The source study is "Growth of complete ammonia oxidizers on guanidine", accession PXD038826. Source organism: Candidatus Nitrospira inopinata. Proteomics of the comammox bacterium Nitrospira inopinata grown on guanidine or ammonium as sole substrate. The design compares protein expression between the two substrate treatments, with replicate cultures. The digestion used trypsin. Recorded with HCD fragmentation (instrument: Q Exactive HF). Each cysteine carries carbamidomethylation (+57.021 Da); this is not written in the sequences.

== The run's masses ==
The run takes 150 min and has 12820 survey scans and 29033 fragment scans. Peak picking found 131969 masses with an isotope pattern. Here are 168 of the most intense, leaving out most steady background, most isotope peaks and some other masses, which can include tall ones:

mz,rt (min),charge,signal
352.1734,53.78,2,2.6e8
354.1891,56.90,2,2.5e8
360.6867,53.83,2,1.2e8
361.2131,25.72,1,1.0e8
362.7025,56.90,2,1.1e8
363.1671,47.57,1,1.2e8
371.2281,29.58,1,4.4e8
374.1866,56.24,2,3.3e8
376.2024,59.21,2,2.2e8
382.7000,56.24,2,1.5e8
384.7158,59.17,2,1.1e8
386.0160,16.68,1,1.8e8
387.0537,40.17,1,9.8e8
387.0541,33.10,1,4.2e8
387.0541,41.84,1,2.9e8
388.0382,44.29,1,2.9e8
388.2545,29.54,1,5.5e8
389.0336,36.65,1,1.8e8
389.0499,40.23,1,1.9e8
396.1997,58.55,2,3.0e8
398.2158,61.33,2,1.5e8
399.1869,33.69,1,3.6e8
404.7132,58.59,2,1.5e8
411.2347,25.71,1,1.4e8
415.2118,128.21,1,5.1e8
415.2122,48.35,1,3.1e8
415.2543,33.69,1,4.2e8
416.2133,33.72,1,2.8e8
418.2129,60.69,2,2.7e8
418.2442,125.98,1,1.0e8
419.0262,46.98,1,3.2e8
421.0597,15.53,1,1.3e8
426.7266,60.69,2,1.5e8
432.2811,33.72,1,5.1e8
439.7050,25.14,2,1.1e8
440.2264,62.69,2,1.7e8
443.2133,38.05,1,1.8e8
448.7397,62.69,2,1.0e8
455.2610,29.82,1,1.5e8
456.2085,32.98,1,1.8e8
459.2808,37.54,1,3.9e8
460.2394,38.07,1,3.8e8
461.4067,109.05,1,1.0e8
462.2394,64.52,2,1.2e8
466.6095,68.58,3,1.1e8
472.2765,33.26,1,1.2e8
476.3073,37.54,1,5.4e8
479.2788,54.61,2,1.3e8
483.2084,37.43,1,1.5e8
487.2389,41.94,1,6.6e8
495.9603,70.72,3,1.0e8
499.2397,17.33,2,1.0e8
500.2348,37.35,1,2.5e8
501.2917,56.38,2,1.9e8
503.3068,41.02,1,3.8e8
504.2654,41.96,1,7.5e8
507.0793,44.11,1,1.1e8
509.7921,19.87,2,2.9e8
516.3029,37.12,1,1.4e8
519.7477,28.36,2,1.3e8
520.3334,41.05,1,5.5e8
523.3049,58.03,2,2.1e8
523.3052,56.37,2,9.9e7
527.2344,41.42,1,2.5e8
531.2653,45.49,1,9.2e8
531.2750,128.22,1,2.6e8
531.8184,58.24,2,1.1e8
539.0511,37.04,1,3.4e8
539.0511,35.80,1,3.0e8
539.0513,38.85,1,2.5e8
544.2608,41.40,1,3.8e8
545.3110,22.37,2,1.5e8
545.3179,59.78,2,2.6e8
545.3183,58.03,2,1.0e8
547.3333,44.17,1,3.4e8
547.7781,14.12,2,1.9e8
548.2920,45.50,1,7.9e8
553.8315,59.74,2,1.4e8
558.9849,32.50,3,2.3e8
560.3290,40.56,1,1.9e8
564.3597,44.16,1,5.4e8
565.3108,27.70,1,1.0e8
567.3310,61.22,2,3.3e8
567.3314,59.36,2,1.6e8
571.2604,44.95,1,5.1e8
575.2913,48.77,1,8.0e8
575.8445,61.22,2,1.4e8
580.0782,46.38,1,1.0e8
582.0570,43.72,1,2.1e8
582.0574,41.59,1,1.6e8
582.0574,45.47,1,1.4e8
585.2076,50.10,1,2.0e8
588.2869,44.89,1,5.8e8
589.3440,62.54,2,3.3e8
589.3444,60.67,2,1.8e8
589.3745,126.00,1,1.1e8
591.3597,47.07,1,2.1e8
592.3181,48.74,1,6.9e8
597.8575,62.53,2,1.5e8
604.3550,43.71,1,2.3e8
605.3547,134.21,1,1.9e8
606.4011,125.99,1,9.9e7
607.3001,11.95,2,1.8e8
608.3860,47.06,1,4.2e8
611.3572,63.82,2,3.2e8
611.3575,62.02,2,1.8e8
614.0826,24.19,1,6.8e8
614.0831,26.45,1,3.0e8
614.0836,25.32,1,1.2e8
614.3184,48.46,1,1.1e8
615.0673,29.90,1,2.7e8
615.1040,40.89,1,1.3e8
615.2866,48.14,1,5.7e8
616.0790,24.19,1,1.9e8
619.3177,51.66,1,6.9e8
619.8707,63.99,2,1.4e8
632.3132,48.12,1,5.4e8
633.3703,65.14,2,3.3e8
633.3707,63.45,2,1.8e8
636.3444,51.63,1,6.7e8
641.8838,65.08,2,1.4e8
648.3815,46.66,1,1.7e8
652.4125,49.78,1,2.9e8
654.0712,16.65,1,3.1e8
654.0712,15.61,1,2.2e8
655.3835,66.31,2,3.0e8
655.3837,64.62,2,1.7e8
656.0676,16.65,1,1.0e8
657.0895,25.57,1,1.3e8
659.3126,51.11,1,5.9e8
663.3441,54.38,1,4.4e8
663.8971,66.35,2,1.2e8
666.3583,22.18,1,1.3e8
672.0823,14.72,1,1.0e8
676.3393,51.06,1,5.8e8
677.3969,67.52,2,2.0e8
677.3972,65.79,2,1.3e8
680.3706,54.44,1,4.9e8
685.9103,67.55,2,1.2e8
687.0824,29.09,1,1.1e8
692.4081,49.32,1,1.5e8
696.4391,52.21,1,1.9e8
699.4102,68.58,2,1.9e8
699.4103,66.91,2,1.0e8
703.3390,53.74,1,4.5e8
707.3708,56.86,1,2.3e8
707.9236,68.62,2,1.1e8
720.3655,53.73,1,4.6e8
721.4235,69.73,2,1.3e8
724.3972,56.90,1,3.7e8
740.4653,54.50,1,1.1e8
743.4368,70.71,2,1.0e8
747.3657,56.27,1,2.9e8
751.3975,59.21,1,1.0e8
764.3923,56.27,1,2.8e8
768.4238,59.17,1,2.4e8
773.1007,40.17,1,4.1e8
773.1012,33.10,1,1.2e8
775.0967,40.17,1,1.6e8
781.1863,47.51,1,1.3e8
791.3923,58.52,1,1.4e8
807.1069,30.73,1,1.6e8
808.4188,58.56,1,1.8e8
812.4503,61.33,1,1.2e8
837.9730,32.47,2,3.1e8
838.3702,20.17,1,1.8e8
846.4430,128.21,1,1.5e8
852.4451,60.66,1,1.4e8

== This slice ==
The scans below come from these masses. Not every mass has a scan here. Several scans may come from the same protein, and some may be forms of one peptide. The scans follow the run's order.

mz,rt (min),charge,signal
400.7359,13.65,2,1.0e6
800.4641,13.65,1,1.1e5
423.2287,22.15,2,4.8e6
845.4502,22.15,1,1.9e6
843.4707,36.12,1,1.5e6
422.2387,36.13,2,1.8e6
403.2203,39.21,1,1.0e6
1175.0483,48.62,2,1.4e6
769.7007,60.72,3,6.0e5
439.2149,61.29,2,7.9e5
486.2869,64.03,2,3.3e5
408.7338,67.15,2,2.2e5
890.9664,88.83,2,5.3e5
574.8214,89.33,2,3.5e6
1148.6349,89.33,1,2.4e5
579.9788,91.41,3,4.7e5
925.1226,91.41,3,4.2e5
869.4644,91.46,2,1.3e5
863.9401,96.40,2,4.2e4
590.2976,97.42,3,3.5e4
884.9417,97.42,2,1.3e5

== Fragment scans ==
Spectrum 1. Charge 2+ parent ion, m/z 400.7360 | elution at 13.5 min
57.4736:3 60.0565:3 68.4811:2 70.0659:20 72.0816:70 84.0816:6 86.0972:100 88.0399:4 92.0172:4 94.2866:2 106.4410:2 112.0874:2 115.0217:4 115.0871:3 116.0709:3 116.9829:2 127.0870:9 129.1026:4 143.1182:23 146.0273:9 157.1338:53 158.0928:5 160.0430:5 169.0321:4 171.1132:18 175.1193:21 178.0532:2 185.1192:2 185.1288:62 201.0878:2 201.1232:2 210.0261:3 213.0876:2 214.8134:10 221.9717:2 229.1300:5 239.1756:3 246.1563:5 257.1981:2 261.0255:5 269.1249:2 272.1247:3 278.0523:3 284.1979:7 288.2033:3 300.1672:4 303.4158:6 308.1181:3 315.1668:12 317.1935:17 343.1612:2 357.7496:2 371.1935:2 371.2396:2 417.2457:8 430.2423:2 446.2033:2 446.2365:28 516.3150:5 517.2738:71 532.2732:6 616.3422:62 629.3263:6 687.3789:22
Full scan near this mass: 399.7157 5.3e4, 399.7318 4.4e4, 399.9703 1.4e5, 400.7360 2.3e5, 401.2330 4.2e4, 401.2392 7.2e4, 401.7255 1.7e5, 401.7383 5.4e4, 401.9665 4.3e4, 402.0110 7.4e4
Interpretation: LAVAEAAR
Confidence: 99%
Source protein: Phosphoribosylformylglycinamidine synthase subunit PurL (purL, A0A0S4KUH1, Candidatus Nitrospira)
Labelled peaks: 72.0816 (immonium V); 86.0972 (immonium L/I); 112.0874 (immonium R-NH3); 143.1182 (internal AV-CO); 157.1338 (a2+); 158.0928 (y1-NH3+); 171.1132 (internal AV); 175.1193 (y1+); 185.1288 (b2+); 201.0878 (internal AE); 229.1300 (y2-NH3+); 246.1563 (y2+); 272.1247 (internal AEA); 284.1979 (b3+); 300.1672 (y3-NH3+); 317.1935 (y3+); 343.1612 (internal AEAA); 371.1935 (internal AVAE); 446.2365 (y4+); 517.2738 (y5+); 616.3422 (y6+); 687.3789 (y7+)

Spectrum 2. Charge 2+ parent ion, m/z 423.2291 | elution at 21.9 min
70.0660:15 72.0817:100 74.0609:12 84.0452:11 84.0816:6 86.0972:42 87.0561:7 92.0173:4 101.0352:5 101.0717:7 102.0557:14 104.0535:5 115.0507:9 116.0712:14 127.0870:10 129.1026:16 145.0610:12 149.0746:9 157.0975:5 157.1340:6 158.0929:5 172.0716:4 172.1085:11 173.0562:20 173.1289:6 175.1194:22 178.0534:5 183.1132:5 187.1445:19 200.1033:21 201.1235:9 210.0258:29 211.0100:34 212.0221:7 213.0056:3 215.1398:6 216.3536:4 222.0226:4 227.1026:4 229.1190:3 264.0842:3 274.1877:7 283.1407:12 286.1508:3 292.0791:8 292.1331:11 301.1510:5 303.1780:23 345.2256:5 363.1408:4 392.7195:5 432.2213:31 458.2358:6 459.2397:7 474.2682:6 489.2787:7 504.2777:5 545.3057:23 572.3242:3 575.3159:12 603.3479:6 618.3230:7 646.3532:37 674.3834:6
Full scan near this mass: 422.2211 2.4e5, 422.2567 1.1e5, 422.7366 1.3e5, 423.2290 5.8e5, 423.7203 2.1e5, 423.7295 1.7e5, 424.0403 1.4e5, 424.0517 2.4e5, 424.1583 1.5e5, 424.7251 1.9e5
Interpretation: [Carbamyl]-GVTLEQR
Confidence: 85%
Competing matches: something else (15%)
Source protein: Glutamine amidotransferase class-I (NITINOP_1230, A0A0S4KSA1, Candidatus Nitrospira)
Labelled peaks: 72.0817 (immonium V); 74.0609 (immonium T); 84.0452 (immonium E-H2O); 86.0972 (immonium L/I); 101.0352 (b1+); 101.0717 (immonium Q); 102.0557 (immonium E); 158.0929 (y1-NH3+); 172.1085 (a2+); 173.1289 (internal VT-CO); 175.1194 (y1+); 183.1132 (internal VT-H2O); 187.1445 (internal TL-CO); 200.1033 (b2+); 201.1235 (internal VT); 215.1398 (internal TL); 283.1407 (b3-H2O+); 286.1508 (y2-NH3+); 301.1510 (b3+); 303.1780 (y2+); 432.2213 (y3+); 545.3057 (y4+); 646.3532 (y5+)

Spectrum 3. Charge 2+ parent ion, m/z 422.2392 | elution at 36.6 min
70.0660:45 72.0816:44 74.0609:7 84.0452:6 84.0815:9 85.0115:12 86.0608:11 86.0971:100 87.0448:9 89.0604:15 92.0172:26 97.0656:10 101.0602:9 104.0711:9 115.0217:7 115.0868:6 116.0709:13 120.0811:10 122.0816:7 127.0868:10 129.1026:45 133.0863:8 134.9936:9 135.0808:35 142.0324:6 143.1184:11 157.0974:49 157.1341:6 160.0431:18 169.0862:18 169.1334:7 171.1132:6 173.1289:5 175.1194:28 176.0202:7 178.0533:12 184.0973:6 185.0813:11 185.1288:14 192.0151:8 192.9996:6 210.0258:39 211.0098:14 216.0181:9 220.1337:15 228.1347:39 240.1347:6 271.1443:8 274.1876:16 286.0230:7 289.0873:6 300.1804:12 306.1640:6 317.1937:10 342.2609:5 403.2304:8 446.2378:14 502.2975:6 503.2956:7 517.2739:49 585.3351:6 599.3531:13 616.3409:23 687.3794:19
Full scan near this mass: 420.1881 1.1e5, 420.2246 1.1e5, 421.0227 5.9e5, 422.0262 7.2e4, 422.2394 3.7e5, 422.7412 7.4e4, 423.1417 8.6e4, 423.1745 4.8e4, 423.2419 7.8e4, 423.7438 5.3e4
Relative to scan 1, the neutral mass is about 43.01 Da heavier. Shared peaks include scan 1's y1+, y3+, y4+, y5+, y6+ and y7+. Moved by the same mass: that scan's b2+ to 228.1347.
Interpretation: [Carbamyl]-LAVAEAAR
Confidence: 85%
Competing matches: something else (15%)
Source protein: Phosphoribosylformylglycinamidine synthase subunit PurL (purL, A0A0S4KUH1, Candidatus Nitrospira)
Labelled peaks: 72.0816 (immonium V); 84.0452 (immonium E-H2O); 86.0971 (immonium L/I); 129.1026 (a1+); 143.1184 (internal AV-CO); 157.0974 (b1+); 171.1132 (internal AV); 175.1194 (y1+); 228.1347 (b2+); 317.1937 (y3+); 446.2378 (y4+); 517.2739 (y5+); 616.3409 (y6+); 687.3794 (y7+)

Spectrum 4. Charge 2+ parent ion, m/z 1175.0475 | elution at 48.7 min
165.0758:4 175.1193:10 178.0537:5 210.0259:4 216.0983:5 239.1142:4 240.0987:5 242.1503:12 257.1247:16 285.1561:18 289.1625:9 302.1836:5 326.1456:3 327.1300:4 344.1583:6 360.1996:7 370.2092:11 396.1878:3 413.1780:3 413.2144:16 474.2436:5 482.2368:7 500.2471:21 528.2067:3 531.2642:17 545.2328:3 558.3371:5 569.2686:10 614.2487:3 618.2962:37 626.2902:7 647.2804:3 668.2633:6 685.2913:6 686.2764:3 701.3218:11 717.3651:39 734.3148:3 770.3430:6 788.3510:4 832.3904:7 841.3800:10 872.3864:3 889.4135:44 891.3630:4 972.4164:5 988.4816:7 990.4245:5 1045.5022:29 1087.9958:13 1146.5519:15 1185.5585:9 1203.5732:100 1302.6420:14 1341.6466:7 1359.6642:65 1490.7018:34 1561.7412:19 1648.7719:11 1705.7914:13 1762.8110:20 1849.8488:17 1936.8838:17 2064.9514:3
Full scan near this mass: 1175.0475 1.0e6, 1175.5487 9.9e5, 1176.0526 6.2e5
Interpretation: [Carbamyl]-LQQSSGGSAMGVGTGVGDVSGNANR
Confidence: 70%
Competing matches: something else (30%)
Source protein: Uncharacterized protein (NITINOP_2473, A0A0S4KTS7, Candidatus Nitrospira), if the peptide is right
Labelled peaks: 175.1193 (y1+); 216.0983 (internal QS); 257.1247 (internal QQ); 285.1561 (b2+); 289.1625 (y2+); 326.1456 (internal QQS-H2O); 344.1583 (internal QQS); 360.1996 (y3+); 396.1878 (b3-NH3+); 413.2144 (b3+); 474.2436 (y4+); 482.2368 (b4-H2O+); 500.2471 (b4+); 531.2642 (y5+); 569.2686 (b5-H2O+); 618.2962 (y6+); 626.2902 (b6-H2O+); 701.3218 (b7+); 717.3651 (y7+); 770.3430 (b8-H2O+); 788.3510 (b8+); 832.3904 (y8+); 841.3800 (b9-H2O+); 872.3864 (y9-NH3+); 889.4135 (y9+); 972.4164 (b10-H2O+); 988.4816 (y10+); 990.4245 (b10+); 1045.5022 (y11+); 1087.9958 (y24-H2O++); 1146.5519 (y12+); 1185.5585 (y13-H2O+); 1203.5732 (y13+); 1302.6420 (y14+); 1341.6466 (y15-H2O+); 1359.6642 (y15+); 1490.7018 (y16+); 1561.7412 (y17+); 1648.7719 (y18+); 1705.7914 (y19+); 1762.8110 (y20+); 1849.8488 (y21+); 1936.8838 (y22+); 2064.9514 (y23+)

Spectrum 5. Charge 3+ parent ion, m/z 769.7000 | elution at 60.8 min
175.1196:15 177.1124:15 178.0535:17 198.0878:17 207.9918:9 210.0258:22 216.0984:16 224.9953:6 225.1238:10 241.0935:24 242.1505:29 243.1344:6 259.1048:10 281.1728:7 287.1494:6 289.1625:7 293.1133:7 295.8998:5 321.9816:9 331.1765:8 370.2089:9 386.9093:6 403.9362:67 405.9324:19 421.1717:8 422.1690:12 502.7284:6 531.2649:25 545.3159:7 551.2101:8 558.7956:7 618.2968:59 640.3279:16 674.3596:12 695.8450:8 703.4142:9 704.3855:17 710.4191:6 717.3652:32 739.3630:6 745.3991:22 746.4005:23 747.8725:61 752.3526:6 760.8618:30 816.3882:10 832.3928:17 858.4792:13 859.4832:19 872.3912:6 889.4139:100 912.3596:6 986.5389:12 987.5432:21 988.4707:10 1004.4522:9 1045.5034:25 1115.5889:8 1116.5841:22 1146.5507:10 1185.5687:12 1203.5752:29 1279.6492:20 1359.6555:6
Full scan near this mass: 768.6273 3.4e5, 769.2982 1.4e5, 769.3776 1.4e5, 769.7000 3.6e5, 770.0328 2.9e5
Interpretation: LQQSSGGSAMGVGTGVGDVSGNANR with an M+1 precursor
Confidence: 99%
Source protein: Uncharacterized protein (NITINOP_2473, A0A0S4KTS7, Candidatus Nitrospira)
Labelled peaks: 175.1196 (y1+); 198.0878 (internal GSA-H2O); 216.0984 (internal GSA); 225.1238 (b2-NH3+); 241.0935 (internal SGN-H2O); 242.1505 (b2+); 259.1048 (internal SGN); 289.1625 (y2+); 370.2089 (b3+); 531.2649 (y5+); 618.2968 (y6+); 717.3652 (y7+); 816.3882 (b9+); 832.3928 (y8+); 872.3912 (y9-NH3+); 889.4139 (y9+); 1004.4522 (b11+); 1045.5034 (y11+); 1146.5507 (y12+); 1185.5687 (y13-H2O+); 1203.5752 (y13+); 1359.6555 (y15+)

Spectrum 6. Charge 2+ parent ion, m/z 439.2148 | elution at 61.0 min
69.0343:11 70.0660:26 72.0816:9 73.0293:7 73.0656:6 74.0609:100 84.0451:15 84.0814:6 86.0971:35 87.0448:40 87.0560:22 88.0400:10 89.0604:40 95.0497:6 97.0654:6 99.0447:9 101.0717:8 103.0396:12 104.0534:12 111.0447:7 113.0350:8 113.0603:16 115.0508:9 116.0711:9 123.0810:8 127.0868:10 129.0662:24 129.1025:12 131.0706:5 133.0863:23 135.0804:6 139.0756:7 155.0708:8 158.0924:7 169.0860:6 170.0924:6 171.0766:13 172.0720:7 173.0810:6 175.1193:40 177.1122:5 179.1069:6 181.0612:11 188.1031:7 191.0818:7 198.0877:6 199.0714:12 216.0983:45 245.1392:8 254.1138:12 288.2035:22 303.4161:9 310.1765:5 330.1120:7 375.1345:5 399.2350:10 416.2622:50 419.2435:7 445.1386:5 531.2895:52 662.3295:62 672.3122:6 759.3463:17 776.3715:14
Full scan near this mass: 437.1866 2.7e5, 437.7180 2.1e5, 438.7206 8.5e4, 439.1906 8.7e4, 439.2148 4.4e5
Interpretation: TNMDQIR
Confidence: 99%
Source protein: Uncharacterized protein (NITINOP_2473, A0A0S4KTS7, Candidatus Nitrospira)
Labelled peaks: 74.0609 (a1+); 84.0451 (immonium Q-NH3); 86.0971 (immonium L/I); 87.0560 (immonium N); 88.0400 (immonium D); 101.0717 (immonium Q); 104.0534 (immonium M); 158.0924 (y1-NH3+); 175.1193 (y1+); 188.1031 (a2+); 198.0877 (b2-H2O+); 199.0714 (b2-NH3+); 216.0983 (b2+); 288.2035 (y2+); 330.1120 (b3-NH3+); 375.1345 (internal MDQ); 399.2350 (y3-NH3+); 416.2622 (y3+); 445.1386 (b4-NH3+); 531.2895 (y4+); 662.3295 (y5+); 759.3463 (y6-NH3+); 776.3715 (y6+)

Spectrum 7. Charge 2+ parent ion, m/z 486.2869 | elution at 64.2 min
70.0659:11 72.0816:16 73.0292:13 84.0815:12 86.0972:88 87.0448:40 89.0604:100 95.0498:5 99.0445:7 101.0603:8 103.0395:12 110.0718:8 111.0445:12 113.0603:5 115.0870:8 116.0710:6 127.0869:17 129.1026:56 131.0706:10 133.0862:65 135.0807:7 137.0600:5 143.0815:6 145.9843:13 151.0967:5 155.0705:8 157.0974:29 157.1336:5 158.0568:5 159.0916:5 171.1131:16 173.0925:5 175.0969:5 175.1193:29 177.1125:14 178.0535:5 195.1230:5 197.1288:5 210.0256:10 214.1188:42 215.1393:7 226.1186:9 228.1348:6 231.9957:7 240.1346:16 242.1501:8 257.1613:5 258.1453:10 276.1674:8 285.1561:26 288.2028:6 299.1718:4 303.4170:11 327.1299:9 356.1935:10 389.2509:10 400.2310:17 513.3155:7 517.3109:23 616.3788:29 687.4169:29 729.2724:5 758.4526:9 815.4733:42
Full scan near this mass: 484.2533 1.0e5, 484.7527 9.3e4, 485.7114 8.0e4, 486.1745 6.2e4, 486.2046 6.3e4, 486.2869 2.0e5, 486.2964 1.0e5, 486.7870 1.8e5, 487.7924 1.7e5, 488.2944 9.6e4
Interpretation: [Carbamyl]-LGAAVQLTR
Confidence: 85%
Competing matches: something else (15%)
Source protein: Phosphoribosylformylglycinamidine synthase subunit PurL (purL, A0A0S4KUH1, Candidatus Nitrospira)
Labelled peaks: 72.0816 (immonium V); 86.0972 (immonium L/I); 115.0870 (internal AA-CO); 129.1026 (a1+); 143.0815 (internal AA); 157.0974 (b1+); 171.1131 (internal AV); 175.1193 (y1+); 197.1288 (internal LT-H2O); 214.1188 (b2+); 215.1393 (internal LT); 228.1348 (internal VQ); 242.1501 (internal QL); 257.1613 (a3+); 276.1674 (y2+); 285.1561 (b3+); 299.1718 (internal AVQ); 356.1935 (b4+); 389.2509 (y3+); 517.3109 (y4+); 616.3788 (y5+); 687.4169 (y6+); 758.4526 (y7+); 815.4733 (y8+)

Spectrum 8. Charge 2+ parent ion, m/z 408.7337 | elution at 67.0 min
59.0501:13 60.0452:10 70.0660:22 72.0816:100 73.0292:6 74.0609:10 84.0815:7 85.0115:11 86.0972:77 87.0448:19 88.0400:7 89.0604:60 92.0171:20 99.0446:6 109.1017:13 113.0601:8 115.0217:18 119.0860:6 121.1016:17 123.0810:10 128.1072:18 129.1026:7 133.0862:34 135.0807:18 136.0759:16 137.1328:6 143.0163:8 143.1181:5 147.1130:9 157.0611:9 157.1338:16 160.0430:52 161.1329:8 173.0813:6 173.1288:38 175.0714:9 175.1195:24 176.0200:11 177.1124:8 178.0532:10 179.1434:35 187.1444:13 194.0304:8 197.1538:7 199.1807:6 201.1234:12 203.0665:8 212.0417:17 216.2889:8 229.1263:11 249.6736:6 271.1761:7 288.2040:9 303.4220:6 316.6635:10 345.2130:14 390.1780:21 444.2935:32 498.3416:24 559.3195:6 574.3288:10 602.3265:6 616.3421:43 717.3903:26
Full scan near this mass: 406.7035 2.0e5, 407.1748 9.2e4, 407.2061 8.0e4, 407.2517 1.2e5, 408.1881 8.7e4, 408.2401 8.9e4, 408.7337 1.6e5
Interpretation: VTGDGVLR
Confidence: 99%
Source protein: Phosphoribosylformylglycinamidine synthase subunit PurL (purL, A0A0S4KUH1, Candidatus Nitrospira)
Labelled peaks: 72.0816 (immonium V); 74.0609 (immonium T); 86.0972 (immonium L/I); 88.0400 (immonium D); 173.1288 (a2+); 175.1195 (y1+); 201.1234 (b2+); 271.1761 (y2-NH3+); 288.2040 (y2+); 444.2935 (y4+); 559.3195 (y5+); 616.3421 (y6+); 717.3903 (y7+)

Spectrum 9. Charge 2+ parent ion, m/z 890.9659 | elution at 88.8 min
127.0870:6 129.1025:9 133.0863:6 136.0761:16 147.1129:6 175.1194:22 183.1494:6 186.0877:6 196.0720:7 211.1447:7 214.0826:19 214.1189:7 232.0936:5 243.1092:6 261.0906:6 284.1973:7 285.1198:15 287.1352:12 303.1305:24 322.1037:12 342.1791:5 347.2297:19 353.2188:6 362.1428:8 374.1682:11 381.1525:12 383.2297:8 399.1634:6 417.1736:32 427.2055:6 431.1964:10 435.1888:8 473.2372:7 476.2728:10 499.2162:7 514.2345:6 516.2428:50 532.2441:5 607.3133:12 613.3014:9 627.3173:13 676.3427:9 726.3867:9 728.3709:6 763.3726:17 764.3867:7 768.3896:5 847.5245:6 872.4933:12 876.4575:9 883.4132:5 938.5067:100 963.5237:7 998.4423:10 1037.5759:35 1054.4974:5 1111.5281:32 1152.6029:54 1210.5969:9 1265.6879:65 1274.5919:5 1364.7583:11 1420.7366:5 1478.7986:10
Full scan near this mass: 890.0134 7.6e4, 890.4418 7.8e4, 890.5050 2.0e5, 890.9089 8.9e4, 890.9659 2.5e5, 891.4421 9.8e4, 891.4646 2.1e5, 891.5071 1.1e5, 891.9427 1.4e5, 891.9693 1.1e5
Interpretation: [Carbamyl]-STANVIDVPLSTLHDR
Confidence: 85%
Competing matches: something else (15%)
Source protein: Phosphoribosylformylglycinamidine synthase subunit PurL (purL, A0A0S4KUH1, Candidatus Nitrospira)
Labelled peaks: 175.1194 (y1+); 183.1494 (internal PL-CO); 186.0877 (internal AN); 211.1447 (internal PL); 214.0826 (b2-H2O+); 214.1189 (internal NV); 232.0936 (b2+); 285.1198 (b3-H2O+); 287.1352 (internal TAN); 303.1305 (b3+); 399.1634 (b4-H2O+); 417.1736 (b4+); 427.2055 (y3+); 499.2162 (b5-NH3+); 516.2428 (b5+); 728.3709 (y6+); 938.5067 (y8+); 1037.5759 (y9+); 1152.6029 (y10+); 1265.6879 (y11+); 1364.7583 (y12+); 1478.7986 (y13+)

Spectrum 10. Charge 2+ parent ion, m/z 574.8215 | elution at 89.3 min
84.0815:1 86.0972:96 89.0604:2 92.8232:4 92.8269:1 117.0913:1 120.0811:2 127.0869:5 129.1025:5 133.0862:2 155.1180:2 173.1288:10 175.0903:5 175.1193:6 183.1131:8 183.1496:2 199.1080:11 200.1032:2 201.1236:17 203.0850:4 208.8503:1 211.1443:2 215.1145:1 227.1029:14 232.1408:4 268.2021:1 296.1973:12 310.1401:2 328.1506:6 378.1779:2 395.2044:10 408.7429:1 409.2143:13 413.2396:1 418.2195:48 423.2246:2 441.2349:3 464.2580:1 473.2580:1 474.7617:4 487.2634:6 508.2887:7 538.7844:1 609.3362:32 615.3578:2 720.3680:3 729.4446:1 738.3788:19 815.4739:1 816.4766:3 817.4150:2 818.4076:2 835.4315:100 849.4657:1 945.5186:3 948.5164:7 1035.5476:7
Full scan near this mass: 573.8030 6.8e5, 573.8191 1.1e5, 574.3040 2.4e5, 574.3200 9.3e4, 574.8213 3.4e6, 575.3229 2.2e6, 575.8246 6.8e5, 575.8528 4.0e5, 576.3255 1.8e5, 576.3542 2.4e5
Interpretation: LSLPETIYGR
Confidence: 99%
Source protein: Uncharacterized protein (NITINOP_2473, A0A0S4KTS7, Candidatus Nitrospira)
Labelled peaks: 86.0972 (immonium L/I); 173.1288 (a2+); 175.1193 (y1+); 183.1131 (b2-H2O+); 183.1496 (internal LP-CO); 199.1080 (internal PE-CO); 201.1236 (b2+); 211.1443 (internal LP); 215.1145 (y2-NH3+); 227.1029 (internal PE); 232.1408 (y2+); 296.1973 (b3-H2O+); 310.1401 (internal PET-H2O); 328.1506 (internal PET); 378.1779 (y3-NH3+); 395.2044 (y3+); 409.2143 (y7-H2O++); 418.2195 (y7++); 441.2349 (internal LPET); 474.7617 (y8++); 508.2887 (y4+); 609.3362 (y5+); 720.3680 (y6-H2O+); 738.3788 (y6+); 817.4150 (y7-H2O+); 818.4076 (y7-NH3+); 835.4315 (y7+); 948.5164 (y8+); 1035.5476 (y9+)

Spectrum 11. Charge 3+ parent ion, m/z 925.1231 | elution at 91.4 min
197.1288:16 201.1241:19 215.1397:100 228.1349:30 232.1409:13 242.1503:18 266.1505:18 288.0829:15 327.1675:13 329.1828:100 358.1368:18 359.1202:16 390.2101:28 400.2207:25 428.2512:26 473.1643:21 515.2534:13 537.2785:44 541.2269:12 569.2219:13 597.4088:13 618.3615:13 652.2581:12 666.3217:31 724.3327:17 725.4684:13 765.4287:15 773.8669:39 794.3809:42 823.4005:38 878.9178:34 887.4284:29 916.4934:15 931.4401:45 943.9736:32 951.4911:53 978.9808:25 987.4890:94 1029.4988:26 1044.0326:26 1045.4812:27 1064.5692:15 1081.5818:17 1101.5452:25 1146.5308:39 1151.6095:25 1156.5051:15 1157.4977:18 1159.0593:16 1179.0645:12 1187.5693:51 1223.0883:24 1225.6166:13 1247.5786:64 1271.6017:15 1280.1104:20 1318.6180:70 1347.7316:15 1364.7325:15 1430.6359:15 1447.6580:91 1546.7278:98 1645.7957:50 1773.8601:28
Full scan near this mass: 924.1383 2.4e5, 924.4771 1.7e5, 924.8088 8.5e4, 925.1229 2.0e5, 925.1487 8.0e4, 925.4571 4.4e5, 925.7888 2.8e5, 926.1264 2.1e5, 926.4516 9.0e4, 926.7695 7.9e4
Interpretation: TLNAGDDISLQVVEATTNHQEFGTGR
Confidence: 99%
Source protein: Uncharacterized protein (NITINOP_2473, A0A0S4KTS7, Candidatus Nitrospira)
Labelled peaks: 197.1288 (b2-H2O+); 201.1241 (internal IS); 215.1397 (b2+); 228.1349 (internal LN); 232.1409 (y2+); 242.1503 (internal LQ); 288.0829 (internal GDD); 329.1828 (b3+); 358.1368 (internal NAGD); 359.1202 (internal AGDD); 390.2101 (y4+); 400.2207 (b4+); 428.2512 (internal SLQV); 537.2785 (y5+); 666.3217 (y6+); 724.3327 (y13++); 773.8669 (y14++); 794.3809 (y7+); 823.4005 (y15++); 878.9178 (y16-NH3++); 887.4284 (y16++); 931.4401 (y8+); 943.9736 (y17++); 978.9808 (y18-NH3++); 987.4890 (y18++); 1044.0326 (y19++); 1045.4812 (y9+); 1101.5452 (y20++); 1146.5308 (y10+); 1159.0593 (y21++); 1179.0645 (y22-NH3++); 1187.5693 (y22++); 1223.0883 (y23++); 1247.5786 (y11+); 1271.6017 (b24++); 1280.1104 (y24++); 1318.6180 (y12+); 1430.6359 (y13-NH3+); 1447.6580 (y13+); 1546.7278 (y14+); 1645.7957 (y15+); 1773.8601 (y16+)

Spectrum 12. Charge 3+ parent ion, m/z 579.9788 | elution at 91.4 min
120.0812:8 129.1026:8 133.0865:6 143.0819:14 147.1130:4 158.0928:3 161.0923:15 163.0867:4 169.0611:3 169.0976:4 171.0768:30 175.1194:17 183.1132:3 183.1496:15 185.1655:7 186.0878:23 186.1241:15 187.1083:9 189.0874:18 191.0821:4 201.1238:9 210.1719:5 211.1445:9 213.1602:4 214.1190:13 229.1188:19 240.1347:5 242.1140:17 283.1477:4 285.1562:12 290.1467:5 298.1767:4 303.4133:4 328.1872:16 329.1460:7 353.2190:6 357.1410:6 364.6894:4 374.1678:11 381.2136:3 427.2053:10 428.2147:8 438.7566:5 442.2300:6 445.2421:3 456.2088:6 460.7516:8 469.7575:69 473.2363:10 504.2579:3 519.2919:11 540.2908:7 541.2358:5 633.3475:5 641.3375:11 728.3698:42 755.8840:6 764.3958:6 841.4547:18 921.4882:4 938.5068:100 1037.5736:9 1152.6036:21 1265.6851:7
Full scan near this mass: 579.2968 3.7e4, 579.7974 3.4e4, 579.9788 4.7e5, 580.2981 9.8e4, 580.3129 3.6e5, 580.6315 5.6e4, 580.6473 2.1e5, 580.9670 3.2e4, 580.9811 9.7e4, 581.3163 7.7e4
Against scan 9, the neutral mass is about 43.00 Da lighter. Recurring here: scan 9's y1+, y3+, y6+, y8+, y9+, y10+ and y11+. Shifted by that mass: that scan's b2+ to 189.0874, b4+ to 374.1678, b5+ to 473.2363.
Interpretation: STANVIDVPLSTLHDR
Confidence: 99%
Source protein: Phosphoribosylformylglycinamidine synthase subunit PurL (purL, A0A0S4KUH1, Candidatus Nitrospira)
Labelled peaks: 158.0928 (y1-NH3+); 161.0923 (a2+); 171.0768 (b2-H2O+); 175.1194 (y1+); 183.1132 (internal LS-H2O); 183.1496 (internal PL-CO); 185.1655 (internal VI-CO); 186.0878 (internal AN); 186.1241 (internal NV-CO); 189.0874 (b2+); 201.1238 (internal LS); 211.1445 (internal PL); 213.1602 (internal VI); 214.1190 (internal NV); 229.1188 (internal ID); 242.1140 (b3-H2O+); 285.1562 (internal ANV); 290.1467 (y2+); 298.1767 (internal PLS); 328.1872 (internal VID); 357.1410 (b4-NH3+); 364.6894 (y6++); 374.1678 (b4+); 427.2053 (y3+); 442.2300 (internal NVID); 445.2421 (a5+); 456.2088 (b5-NH3+); 460.7516 (y8-H2O++); 469.7575 (y8++); 473.2363 (b5+); 519.2919 (y9++); 540.2908 (y4+); 633.3475 (y11++); 641.3375 (y5+); 728.3698 (y6+); 841.4547 (y7+); 921.4882 (y8-NH3+); 938.5068 (y8+); 1037.5736 (y9+); 1152.6036 (y10+); 1265.6851 (y11+)

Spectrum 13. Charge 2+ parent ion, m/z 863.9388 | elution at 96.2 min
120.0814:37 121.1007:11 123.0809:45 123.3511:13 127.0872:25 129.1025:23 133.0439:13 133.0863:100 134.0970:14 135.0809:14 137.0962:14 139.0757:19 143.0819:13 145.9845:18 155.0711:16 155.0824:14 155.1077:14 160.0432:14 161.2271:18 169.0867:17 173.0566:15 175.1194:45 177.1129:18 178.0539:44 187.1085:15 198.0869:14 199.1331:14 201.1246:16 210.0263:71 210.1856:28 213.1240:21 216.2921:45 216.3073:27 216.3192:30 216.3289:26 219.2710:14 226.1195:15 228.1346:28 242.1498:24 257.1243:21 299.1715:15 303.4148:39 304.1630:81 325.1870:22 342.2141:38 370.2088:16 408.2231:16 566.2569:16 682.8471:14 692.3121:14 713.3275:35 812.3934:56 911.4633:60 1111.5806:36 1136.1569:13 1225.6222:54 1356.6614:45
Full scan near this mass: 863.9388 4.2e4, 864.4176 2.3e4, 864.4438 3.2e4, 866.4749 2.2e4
Interpretation: AGLGAMNSLVVFFDER with an M+1 precursor
Confidence: 99%
Source protein: Uncharacterized protein (NITINOP_2473, A0A0S4KTS7, Candidatus Nitrospira)
Labelled peaks: 120.0814 (immonium F); 175.1194 (y1+); 228.1346 (internal GLG); 242.1498 (b3+); 299.1715 (b4+); 304.1630 (y2+); 342.2141 (a5+); 370.2088 (b5+); 566.2569 (y4+); 713.3275 (y5+); 812.3934 (y6+); 911.4633 (y7+); 1111.5806 (y9+); 1225.6222 (y10+); 1356.6614 (y11+)

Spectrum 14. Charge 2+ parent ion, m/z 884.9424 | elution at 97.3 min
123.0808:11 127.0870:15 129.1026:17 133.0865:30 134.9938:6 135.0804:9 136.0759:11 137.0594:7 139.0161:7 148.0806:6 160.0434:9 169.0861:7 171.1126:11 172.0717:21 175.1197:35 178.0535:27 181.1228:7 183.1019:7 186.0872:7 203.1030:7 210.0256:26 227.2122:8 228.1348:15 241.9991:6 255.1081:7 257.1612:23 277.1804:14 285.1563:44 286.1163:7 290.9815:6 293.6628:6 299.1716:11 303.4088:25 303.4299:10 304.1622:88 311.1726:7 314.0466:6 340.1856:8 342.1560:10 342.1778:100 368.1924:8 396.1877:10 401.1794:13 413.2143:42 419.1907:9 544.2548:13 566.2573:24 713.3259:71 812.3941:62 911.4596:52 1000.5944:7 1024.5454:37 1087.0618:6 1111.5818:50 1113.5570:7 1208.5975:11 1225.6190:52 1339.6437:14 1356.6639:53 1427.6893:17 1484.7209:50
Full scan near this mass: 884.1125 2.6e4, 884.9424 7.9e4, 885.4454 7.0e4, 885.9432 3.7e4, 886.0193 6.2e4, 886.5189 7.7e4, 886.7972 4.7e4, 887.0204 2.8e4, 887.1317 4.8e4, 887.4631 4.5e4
Interpretation: [Carbamyl]-AGLGAMNSLVVFFDER
Confidence: 90%
Source protein: Uncharacterized protein (NITINOP_2473, A0A0S4KTS7, Candidatus Nitrospira)
Labelled peaks: 171.1126 (internal GL); 172.0717 (b2+); 175.1197 (y1+); 228.1348 (internal GLG); 257.1612 (a3+); 285.1563 (b3+); 299.1716 (internal GLGA); 304.1622 (y2+); 342.1778 (b4+); 401.1794 (y3-H2O+); 413.2143 (b5+); 419.1907 (y3+); 544.2548 (b6+); 566.2573 (y4+); 713.3259 (y5+); 812.3941 (y6+); 911.4596 (y7+); 1024.5454 (y8+); 1111.5818 (y9+); 1208.5975 (y10-NH3+); 1225.6190 (y10+); 1339.6437 (y11-NH3+); 1356.6639 (y11+); 1427.6893 (y12+); 1484.7209 (y13+)

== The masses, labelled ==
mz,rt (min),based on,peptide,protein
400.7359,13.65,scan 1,LAVAEAAR,purL
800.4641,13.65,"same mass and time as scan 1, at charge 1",LAVAEAAR,purL
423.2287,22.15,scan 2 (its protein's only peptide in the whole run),[Carbamyl]-GVTLEQR,Glutamine amidotransferase class-I (A0A0S4KSA1) (rests on one peptide)
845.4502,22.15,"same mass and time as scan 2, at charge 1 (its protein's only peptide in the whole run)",[Carbamyl]-GVTLEQR,Glutamine amidotransferase class-I (A0A0S4KSA1) (rests on one peptide)
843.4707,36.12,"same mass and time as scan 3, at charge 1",[Carbamyl]-LAVAEAAR,purL
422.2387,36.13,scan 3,[Carbamyl]-LAVAEAAR,purL
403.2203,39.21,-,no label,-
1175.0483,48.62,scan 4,[Carbamyl]-LQQSSGGSAMGVGTGVGDVSGNANR (uncertain),"Uncharacterized protein (A0A0S4KTS7), if the peptide is right"
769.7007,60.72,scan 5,LQQSSGGSAMGVGTGVGDVSGNANR with an M+1 precursor,Uncharacterized protein (A0A0S4KTS7)
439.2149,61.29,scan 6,TNMDQIR,Uncharacterized protein (A0A0S4KTS7)
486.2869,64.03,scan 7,[Carbamyl]-LGAAVQLTR,purL
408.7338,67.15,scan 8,VTGDGVLR,purL
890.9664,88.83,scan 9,[Carbamyl]-STANVIDVPLSTLHDR,purL
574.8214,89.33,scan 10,LSLPETIYGR,Uncharacterized protein (A0A0S4KTS7)
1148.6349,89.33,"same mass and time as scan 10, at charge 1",LSLPETIYGR,Uncharacterized protein (A0A0S4KTS7)
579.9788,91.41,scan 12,STANVIDVPLSTLHDR,purL
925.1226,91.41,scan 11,TLNAGDDISLQVVEATTNHQEFGTGR,Uncharacterized protein (A0A0S4KTS7)
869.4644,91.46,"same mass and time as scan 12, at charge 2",STANVIDVPLSTLHDR,purL
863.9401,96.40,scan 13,AGLGAMNSLVVFFDER with an M+1 precursor,Uncharacterized protein (A0A0S4KTS7)
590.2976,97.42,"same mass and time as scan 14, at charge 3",[Carbamyl]-AGLGAMNSLVVFFDER,Uncharacterized protein (A0A0S4KTS7)
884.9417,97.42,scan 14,[Carbamyl]-AGLGAMNSLVVFFDER,Uncharacterized protein (A0A0S4KTS7)

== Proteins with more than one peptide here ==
- Scans 1, 3, 7, 8, 9 and 12: 4 peptides of Phosphoribosylformylglycinamidine synthase subunit PurL (purL, A0A0S4KUH1, Candidatus Nitrospira). These scans cover residues 342-349, 471-478, 650-658 and 718-733 of its 745 residues.
- Scans 5, 6, 10, 11, 13 and 14: 5 peptides of Uncharacterized protein (NITINOP_2473, A0A0S4KTS7, Candidatus Nitrospira). These scans cover residues 26-50, 63-72 and 97-145 of its 249 residues. Scan 4 may belong here too.